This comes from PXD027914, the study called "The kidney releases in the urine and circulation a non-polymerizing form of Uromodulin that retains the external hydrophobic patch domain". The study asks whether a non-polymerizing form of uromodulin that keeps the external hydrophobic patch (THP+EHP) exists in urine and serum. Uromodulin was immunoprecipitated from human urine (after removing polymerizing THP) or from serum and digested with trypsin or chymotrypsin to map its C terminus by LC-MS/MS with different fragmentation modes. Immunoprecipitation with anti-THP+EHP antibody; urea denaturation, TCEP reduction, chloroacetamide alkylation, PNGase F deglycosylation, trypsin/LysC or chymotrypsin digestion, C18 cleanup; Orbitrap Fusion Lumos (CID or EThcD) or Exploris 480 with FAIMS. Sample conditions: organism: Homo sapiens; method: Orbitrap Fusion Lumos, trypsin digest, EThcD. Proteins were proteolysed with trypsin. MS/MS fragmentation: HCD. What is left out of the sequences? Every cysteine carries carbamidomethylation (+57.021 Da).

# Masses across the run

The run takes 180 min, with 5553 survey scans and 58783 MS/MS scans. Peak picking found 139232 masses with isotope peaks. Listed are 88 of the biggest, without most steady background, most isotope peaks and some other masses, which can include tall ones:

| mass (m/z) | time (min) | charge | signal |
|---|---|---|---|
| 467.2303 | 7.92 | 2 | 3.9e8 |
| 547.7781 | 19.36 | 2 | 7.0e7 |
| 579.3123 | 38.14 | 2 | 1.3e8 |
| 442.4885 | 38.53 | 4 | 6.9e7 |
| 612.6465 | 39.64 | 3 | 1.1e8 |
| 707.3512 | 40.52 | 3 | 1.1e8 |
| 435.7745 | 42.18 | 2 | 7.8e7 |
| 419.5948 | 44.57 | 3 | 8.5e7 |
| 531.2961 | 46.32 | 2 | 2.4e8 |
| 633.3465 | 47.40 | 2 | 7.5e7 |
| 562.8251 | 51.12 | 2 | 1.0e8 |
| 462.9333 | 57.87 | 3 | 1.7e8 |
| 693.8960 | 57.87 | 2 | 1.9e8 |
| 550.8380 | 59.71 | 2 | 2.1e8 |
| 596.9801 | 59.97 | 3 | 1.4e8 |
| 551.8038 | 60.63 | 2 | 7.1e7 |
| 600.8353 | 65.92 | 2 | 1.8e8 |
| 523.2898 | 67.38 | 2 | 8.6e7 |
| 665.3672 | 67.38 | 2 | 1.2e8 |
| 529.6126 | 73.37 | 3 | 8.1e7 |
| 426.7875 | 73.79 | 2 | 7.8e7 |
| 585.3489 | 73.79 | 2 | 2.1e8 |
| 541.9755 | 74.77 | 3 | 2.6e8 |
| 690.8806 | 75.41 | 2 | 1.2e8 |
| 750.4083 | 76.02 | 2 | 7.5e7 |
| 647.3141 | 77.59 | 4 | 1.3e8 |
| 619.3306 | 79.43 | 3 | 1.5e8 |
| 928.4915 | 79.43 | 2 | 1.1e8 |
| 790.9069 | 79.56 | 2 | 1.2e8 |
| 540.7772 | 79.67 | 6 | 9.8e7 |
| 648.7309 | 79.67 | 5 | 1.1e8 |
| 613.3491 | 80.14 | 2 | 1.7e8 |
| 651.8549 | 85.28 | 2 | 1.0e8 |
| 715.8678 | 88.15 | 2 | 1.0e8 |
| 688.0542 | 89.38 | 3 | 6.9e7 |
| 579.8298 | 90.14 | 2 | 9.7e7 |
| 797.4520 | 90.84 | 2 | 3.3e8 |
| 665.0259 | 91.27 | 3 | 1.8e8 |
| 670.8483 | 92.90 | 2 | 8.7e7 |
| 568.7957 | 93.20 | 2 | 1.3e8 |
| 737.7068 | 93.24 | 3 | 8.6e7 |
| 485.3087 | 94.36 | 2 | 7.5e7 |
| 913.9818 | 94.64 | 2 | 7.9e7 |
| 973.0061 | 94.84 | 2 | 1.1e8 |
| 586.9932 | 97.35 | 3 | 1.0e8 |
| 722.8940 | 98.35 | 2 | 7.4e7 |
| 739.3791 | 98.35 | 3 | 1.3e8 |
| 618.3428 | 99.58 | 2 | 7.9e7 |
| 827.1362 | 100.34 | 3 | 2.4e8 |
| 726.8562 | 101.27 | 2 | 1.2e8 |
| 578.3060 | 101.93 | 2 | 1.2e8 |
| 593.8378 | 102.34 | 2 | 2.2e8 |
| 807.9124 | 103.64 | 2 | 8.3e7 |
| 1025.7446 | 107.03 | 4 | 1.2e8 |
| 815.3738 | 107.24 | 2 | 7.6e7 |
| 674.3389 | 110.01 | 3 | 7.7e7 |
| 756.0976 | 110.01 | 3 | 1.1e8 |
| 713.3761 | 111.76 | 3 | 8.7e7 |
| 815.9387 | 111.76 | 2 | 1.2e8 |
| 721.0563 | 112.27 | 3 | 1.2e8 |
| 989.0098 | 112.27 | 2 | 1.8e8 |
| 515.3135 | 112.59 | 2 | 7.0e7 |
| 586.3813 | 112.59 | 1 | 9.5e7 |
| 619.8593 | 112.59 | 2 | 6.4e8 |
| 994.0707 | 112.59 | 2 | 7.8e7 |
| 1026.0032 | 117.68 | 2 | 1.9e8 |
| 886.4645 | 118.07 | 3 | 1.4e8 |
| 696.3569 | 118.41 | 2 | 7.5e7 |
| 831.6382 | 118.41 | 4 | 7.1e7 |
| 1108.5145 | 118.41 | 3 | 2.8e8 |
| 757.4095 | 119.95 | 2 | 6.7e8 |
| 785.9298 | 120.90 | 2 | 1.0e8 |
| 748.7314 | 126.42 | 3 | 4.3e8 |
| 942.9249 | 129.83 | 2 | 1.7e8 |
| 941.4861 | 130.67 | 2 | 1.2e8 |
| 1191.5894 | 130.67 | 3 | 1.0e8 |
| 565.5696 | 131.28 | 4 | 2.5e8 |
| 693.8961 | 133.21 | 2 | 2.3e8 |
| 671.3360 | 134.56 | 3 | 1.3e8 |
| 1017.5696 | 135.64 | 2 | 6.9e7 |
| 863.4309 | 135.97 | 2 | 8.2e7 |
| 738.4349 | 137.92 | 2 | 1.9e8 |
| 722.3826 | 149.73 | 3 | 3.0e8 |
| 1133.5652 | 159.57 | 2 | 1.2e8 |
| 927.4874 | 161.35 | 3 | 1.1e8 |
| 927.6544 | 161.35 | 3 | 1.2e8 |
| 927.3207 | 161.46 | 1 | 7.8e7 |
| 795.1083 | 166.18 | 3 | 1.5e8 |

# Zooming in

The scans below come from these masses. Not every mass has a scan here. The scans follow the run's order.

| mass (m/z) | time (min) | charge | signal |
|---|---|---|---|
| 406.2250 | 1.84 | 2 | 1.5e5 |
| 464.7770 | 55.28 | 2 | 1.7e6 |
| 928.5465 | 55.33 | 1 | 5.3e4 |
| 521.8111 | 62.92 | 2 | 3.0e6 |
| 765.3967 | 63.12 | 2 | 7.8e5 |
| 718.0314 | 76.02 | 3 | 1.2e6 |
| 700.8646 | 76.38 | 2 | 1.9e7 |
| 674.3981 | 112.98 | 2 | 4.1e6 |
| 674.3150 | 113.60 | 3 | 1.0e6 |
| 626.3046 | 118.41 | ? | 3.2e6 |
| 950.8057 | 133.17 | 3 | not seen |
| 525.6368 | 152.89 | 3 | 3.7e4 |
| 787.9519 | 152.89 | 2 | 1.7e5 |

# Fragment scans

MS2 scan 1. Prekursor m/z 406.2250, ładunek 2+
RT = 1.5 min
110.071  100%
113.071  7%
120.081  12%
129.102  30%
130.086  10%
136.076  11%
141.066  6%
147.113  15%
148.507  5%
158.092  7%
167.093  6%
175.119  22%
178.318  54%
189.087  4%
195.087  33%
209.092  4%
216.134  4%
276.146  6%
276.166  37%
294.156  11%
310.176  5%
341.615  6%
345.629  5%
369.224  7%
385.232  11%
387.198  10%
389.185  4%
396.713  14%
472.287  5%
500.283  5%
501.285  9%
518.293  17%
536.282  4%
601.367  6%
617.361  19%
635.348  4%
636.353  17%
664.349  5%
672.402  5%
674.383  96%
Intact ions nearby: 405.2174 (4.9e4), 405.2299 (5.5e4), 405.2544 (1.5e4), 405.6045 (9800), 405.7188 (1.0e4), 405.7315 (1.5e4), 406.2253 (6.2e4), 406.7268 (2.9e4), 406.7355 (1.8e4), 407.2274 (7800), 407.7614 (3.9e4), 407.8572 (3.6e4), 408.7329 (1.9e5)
Peptide call: HGVIETR (99%)
Ion assignments: 110.071 is immonium H, 674.383 is y6+, 276.166 is y2+, 195.087 is b2+, 175.119 is y1+, 617.361 is y5+, 518.293 is y4+, 294.156 is b3+, 387.198 is y3-H2O+, 158.092 is y1-NH3+, 167.093 is a2+, 276.146 is b3-H2O+, 500.283 is y4-H2O+, 536.282 is b5+

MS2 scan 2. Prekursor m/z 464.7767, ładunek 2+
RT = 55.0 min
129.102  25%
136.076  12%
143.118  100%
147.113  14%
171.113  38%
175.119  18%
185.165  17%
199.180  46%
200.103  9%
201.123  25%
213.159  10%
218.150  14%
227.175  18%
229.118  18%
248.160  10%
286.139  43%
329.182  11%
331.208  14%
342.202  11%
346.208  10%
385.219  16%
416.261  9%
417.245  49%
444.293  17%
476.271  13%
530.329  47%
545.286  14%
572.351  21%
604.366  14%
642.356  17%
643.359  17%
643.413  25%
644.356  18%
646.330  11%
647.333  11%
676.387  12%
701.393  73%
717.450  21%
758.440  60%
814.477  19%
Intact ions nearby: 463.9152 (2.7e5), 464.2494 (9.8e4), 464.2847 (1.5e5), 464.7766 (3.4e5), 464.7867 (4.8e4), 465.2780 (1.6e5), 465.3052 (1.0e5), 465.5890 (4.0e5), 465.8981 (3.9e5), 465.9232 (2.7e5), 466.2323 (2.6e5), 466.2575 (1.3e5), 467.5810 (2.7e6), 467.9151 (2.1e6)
Peptide call: GLDLIAQAK (99%)
Ion assignments: 143.118 is a2+, 758.440 is y7+, 417.245 is y4+, 530.329 is y5+, 199.180 is int. LI-CO, 286.139 is b3+, 171.113 is b2+, 643.413 is y6+, 201.123 is y2-NH3+, 129.102 is y1-H2O+, 229.118 is int. LD, 227.175 is int. LI, 218.150 is y2+, 147.113 is y1+, 342.202 is int. LDL, 329.182 is y3-NH3+, 346.208 is y3+, 200.103 is int. AQ
Likely interfering peptide: RIDFNTPELQR (3+, m/z 463.58): 175.119 is y1+, 385.219 is b3+, 416.261 is y3+, 642.356 is y5+, 646.330 is b5+

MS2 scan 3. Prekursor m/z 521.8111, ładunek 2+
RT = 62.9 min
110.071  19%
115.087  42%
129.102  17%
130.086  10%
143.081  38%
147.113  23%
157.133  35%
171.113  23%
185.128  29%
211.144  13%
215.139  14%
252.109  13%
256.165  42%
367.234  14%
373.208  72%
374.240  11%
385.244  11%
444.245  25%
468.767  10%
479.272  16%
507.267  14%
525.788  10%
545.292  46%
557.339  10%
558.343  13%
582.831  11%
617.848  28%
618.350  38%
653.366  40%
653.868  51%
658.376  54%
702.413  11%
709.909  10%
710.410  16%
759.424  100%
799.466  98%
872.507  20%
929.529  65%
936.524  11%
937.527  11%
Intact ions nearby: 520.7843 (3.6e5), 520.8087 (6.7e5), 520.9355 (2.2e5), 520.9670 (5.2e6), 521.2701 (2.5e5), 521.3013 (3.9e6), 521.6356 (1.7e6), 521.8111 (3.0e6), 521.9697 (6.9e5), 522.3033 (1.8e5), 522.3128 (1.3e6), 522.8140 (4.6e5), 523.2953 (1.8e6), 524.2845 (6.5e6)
Peptide call: LGLTLTAPEK (99%)
Ion assignments: 759.424 is y7+, 373.208 is y3+, 929.529 is y9+, 658.376 is y6+, 545.292 is y5+, 444.245 is y4+, 171.113 is b2+, 147.113 is y1+, 872.507 is y8+, 129.102 is y1-H2O+, 215.139 is int. LT, 367.234 is b4-H2O+, 385.244 is b4+, 130.086 is y1-NH3+

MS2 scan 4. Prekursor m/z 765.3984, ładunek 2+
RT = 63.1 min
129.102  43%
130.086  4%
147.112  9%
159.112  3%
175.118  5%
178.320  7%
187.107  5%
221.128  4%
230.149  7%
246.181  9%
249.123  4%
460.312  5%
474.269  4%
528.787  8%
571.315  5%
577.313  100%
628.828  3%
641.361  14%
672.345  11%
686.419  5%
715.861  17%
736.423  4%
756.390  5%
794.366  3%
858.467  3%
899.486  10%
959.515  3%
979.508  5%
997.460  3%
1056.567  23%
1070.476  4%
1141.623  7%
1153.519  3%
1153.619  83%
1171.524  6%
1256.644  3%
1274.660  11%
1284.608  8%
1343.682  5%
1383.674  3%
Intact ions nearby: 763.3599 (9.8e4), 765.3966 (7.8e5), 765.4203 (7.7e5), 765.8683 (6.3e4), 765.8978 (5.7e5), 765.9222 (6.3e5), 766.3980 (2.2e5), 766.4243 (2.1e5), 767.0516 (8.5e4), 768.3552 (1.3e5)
Peptide call: VSSDGGKYFETLVK (99%)
Ion assignments: 129.102 is y1-H2O+, 715.861 is y13++, 672.345 is y12++, 899.486 is y7+, 246.181 is y2+, 147.112 is y1+, 1284.608 is b12+, 1141.623 is y10+, 1171.524 is b11+, 460.312 is y4+, 187.107 is b2+, 1343.682 is y12+, 756.390 is precursor-H2O++, 571.315 is y10++, 736.423 is y6+, 1070.476 is b10+, 130.086 is y1-NH3+, 1153.519 is b11-H2O+, 159.112 is a2+, 628.828 is y11++, 1256.644 is y11+, 794.366 is b8+, 1383.674 is b13+
Likely interfering peptide: FTKPPTGDVLAIDR (2+, m/z 765.42): 175.118 is y1+, 249.123 is b2+, 474.269 is b4+, 686.419 is y6+, 858.467 is y8+, 959.515 is y9+, 1056.567 is b10+, 1153.619 is y11+

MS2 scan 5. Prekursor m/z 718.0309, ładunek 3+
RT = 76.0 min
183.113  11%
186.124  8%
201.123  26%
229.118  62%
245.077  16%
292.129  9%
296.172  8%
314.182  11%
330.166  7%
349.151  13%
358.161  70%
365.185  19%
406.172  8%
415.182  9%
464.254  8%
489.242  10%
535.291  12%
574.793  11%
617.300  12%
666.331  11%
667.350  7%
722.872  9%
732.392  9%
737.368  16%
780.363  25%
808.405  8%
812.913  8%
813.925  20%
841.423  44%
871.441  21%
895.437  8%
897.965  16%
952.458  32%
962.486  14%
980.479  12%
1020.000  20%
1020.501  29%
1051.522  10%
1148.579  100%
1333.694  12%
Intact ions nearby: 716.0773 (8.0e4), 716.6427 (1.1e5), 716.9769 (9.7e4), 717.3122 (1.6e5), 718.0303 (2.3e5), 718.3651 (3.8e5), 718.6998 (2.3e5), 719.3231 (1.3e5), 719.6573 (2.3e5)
Peptide call: IDEIGYQGKPVGSAAMAVSMK (99%)
Ion assignments: 1148.579 is y12+, 358.161 is b3+, 229.118 is b2+, 841.423 is y17++, 952.458 is y10+, 1020.501 is y20++ M+1, 201.123 is a2+, 1020.000 is y20++, 365.185 is y3+, 897.965 is y18++, 245.077 is int. DE, 737.368 is y7+, 962.486 is y19++, 349.151 is int. GYQ, 535.291 is y5+, 1333.694 is y14+, 314.182 is int. QGK, 574.793 is y12++, 666.331 is y6+, 1051.522 is y11+, 722.872 is y15-NH3++, 415.182 is int. DEIG, 292.129 is int. YQ, 808.405 is y8+, 406.172 is int. GYQG, 186.124 is int. GK, 895.437 is y9+, 812.913 is y16++, 464.254 is y4+, 667.350 is y14++, 330.166 is a3+

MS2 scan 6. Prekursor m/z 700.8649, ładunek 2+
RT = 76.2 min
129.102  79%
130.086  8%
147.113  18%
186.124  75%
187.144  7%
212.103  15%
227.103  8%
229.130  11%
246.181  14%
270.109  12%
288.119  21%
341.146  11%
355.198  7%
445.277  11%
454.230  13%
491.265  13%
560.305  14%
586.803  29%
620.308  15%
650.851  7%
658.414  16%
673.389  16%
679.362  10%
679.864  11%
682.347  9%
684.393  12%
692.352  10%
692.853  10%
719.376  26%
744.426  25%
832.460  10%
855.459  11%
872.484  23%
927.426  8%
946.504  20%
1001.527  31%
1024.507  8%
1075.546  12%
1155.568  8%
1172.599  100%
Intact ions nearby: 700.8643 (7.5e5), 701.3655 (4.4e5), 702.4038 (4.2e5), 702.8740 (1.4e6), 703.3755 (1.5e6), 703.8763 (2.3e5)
Peptide call: [+43.0058]-GKPENIVENMVK (90%)
Ion assignments: 1172.599 is y10+, 129.102 is y1-H2O+, 586.803 is y10++, 719.376 is y6+, 946.504 is y8+, 147.113 is y1+, 620.308 is y5+, 212.103 is b2-NH3+, 246.181 is y2+, 454.230 is int. PENI, 491.265 is y4+, 1075.546 is y9+, 341.146 is int. PEN, 229.130 is b2+, 692.853 is precursor-NH3++ M+1, 832.460 is y7+, 692.352 is precursor-NH3++, 682.347 is b6+, 227.103 is int. PE, 1024.507 is b9+, 130.086 is y1-NH3+, 650.851 is y11++, 355.198 is int. KPE

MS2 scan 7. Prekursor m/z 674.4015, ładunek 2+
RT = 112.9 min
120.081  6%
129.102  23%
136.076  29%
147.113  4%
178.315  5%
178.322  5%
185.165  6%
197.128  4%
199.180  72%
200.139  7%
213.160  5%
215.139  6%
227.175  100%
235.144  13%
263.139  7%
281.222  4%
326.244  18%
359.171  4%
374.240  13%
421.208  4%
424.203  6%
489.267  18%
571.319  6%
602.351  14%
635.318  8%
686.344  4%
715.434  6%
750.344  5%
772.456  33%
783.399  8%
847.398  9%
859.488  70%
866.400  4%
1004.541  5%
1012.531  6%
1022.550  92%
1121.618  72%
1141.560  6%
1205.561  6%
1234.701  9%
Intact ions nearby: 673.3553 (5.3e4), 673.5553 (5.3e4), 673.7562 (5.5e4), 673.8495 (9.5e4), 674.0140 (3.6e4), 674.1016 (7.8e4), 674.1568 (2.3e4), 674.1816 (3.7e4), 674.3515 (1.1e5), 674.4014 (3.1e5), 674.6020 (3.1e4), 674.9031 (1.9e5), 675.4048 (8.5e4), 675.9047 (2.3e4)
Peptide call: ILVYSGLIDNLK (99%)
Ion assignments: 227.175 is b2+, 1022.550 is y9+, 1121.618 is y10+, 199.180 is a2+, 859.488 is y8+, 772.456 is y7+, 136.076 is immonium Y, 129.102 is y1-H2O+, 326.244 is b3+, 489.267 is y4+, 602.351 is y5+, 374.240 is y3+, 235.144 is int. VY-CO, 1234.701 is y11+, 263.139 is int. VY, 185.165 is int. LV-CO, 715.434 is y6+, 1004.541 is y9-H2O+, 213.160 is int. LV, 147.113 is y1+, 421.208 is int. YSGL
Likely interfering peptide: IKGLELGADDYLAKPFNPDELM[+15.9949]AR (4+, m/z 673.85): 635.318 is y5+, 750.344 is y6+, 847.398 is y7+, 1012.531 is b10+, 1205.561 is y10+

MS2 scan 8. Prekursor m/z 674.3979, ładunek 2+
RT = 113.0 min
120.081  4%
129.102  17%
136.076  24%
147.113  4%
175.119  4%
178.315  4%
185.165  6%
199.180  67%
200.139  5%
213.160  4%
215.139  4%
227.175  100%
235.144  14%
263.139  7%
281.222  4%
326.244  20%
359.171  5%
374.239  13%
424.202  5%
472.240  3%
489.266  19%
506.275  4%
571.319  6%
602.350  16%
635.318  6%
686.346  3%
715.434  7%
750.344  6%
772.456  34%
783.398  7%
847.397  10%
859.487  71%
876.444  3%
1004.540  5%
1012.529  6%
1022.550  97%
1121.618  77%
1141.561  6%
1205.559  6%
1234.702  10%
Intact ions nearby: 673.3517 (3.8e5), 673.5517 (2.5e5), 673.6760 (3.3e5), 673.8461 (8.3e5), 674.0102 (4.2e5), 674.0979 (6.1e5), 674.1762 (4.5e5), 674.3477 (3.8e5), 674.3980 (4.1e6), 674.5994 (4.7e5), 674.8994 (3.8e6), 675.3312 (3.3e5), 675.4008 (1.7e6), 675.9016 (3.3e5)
Same precursor as scan 7 and at about the same time. Shared peaks include that scan's y4+, y5+, y6+, y7+, y8+, y9+, y10+ and y11+.
Peptide call: ILVYSGLIDNLK (99%)
Ion assignments: 227.175 is b2+, 1022.550 is y9+, 1121.618 is y10+, 859.487 is y8+, 199.180 is a2+, 772.456 is y7+, 136.076 is immonium Y, 326.244 is b3+, 489.266 is y4+, 129.102 is y1-H2O+, 602.350 is y5+, 235.144 is int. VY-CO, 374.239 is y3+, 1234.702 is y11+, 715.434 is y6+, 263.139 is int. VY, 185.165 is int. LV-CO, 1004.540 is y9-H2O+, 213.160 is int. LV, 147.113 is y1+, 472.240 is y4-NH3+
Likely interfering peptide: IKGLELGADDYLAKPFNPDELM[+15.9949]AR (4+, m/z 673.85): 175.119 is y1+, 506.275 is y4+, 635.318 is y5+, 750.344 is y6+, 847.397 is y7+, 1012.529 is b10+, 1205.559 is y10+

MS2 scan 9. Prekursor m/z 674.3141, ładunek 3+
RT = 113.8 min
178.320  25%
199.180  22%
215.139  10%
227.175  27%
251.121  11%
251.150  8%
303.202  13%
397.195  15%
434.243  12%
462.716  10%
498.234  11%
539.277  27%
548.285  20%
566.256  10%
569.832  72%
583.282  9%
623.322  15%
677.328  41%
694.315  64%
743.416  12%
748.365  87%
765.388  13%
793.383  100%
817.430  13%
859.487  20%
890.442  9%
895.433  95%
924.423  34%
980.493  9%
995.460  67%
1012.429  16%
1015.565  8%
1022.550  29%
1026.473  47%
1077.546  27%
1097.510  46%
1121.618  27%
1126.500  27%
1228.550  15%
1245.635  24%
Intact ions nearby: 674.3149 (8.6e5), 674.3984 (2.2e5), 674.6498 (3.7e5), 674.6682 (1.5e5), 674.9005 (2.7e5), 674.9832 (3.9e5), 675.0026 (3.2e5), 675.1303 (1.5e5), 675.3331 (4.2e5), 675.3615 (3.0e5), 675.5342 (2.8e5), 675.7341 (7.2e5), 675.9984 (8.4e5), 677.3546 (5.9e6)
Peptide call: LHEGEQVMAMFAENMGVK (99%)
Ion assignments: 793.383 is b7+, 895.433 is y8+, 748.365 is y7+, 995.460 is b9+, 694.315 is b6+, 1026.473 is y9+, 1097.510 is y10+, 677.328 is y6+, 924.423 is b8+, 1126.500 is b10+, 548.285 is y5+, 1228.550 is y11+, 397.195 is b7++, 303.202 is y3+, 765.388 is a7+, 434.243 is y4+, 498.234 is b9++, 462.716 is b8++, 566.256 is b5+, 251.150 is b2+

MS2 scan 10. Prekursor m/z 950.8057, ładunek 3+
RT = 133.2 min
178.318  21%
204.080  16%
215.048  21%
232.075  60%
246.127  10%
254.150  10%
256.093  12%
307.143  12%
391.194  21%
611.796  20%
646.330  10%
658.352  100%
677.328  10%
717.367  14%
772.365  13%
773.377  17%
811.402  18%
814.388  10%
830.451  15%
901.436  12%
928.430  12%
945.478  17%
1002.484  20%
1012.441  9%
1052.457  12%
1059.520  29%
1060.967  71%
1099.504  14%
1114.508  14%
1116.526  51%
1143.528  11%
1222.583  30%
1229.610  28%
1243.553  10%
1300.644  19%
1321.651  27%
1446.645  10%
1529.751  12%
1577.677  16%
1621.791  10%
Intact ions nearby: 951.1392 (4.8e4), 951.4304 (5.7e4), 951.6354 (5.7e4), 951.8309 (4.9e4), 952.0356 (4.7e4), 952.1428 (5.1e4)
Peptide call: NRFDIALDNYVTQAINTQDPGISER (99%)
Ion assignments: 658.352 is y6+, 1116.526 is y10+, 1222.583 is b10+, 1059.520 is b9+, 1229.610 is y11+, 1321.651 is b11+, 391.194 is y3+, 1002.484 is y9+, 611.796 is b10++, 1300.644 is y12+, 811.402 is b14++, 945.478 is b8+, 773.377 is y7+, 830.451 is b7+, 717.367 is b6+, 1099.504 is y10-NH3+, 901.436 is y8+, 1529.751 is y14+, 646.330 is b5+, 1621.791 is b14+
Likely interfering peptide: ACIDTGVAYLDTAIHEEPGKVCETPPWYGNYEWNHLQECK (5+, m/z 951.03): 232.075 is b2+, 307.143 is y2+, 677.328 is y5+, 814.388 is y6+, 928.430 is y7+, 1114.508 is y8+, 1243.553 is y9+, 1577.677 is y12+

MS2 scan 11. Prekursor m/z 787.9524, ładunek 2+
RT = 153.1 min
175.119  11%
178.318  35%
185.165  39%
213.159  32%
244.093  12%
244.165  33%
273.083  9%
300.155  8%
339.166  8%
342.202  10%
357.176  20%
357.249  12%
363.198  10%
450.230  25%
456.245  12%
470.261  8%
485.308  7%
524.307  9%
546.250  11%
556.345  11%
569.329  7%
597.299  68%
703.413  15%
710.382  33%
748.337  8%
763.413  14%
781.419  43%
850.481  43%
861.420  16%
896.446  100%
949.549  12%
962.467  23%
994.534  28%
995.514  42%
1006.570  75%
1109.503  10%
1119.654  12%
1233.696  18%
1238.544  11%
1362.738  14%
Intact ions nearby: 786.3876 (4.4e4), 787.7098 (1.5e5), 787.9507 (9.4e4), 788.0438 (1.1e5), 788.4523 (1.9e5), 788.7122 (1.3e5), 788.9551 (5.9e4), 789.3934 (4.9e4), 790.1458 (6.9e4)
Peptide call: VLENLGVFFAQLPK (99%)
Ion assignments: 1006.570 is y9+, 850.481 is y7+, 185.165 is a2+, 244.165 is y2+, 213.159 is b2+, 357.176 is int. LEN, 1233.696 is y11+, 703.413 is y6+, 1362.738 is y12+, 456.245 is b4+, 949.549 is y8+, 1119.654 is y10+, 357.249 is y3+, 556.345 is y5+, 342.202 is b3+, 470.261 is int. LENL, 339.166 is int. LEN-H2O, 569.329 is b5+, 485.308 is y4+

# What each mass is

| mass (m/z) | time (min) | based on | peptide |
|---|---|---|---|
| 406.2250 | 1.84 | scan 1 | HGVIETR |
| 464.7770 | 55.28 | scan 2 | GLDLIAQAK |
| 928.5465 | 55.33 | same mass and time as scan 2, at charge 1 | GLDLIAQAK |
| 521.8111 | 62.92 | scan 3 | LGLTLTAPEK |
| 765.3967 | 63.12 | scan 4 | VSSDGGKYFETLVK |
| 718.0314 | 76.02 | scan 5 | IDEIGYQGKPVGSAAMAVSMK |
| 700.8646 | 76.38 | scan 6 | [+43.0058]-GKPENIVENMVK |
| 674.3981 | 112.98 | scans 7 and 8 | ILVYSGLIDNLK |
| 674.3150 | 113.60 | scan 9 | LHEGEQVMAMFAENMGVK |
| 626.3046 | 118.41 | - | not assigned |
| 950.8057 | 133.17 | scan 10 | NRFDIALDNYVTQAINTQDPGISER |
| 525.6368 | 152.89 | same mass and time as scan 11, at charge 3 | VLENLGVFFAQLPK |
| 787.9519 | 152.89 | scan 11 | VLENLGVFFAQLPK |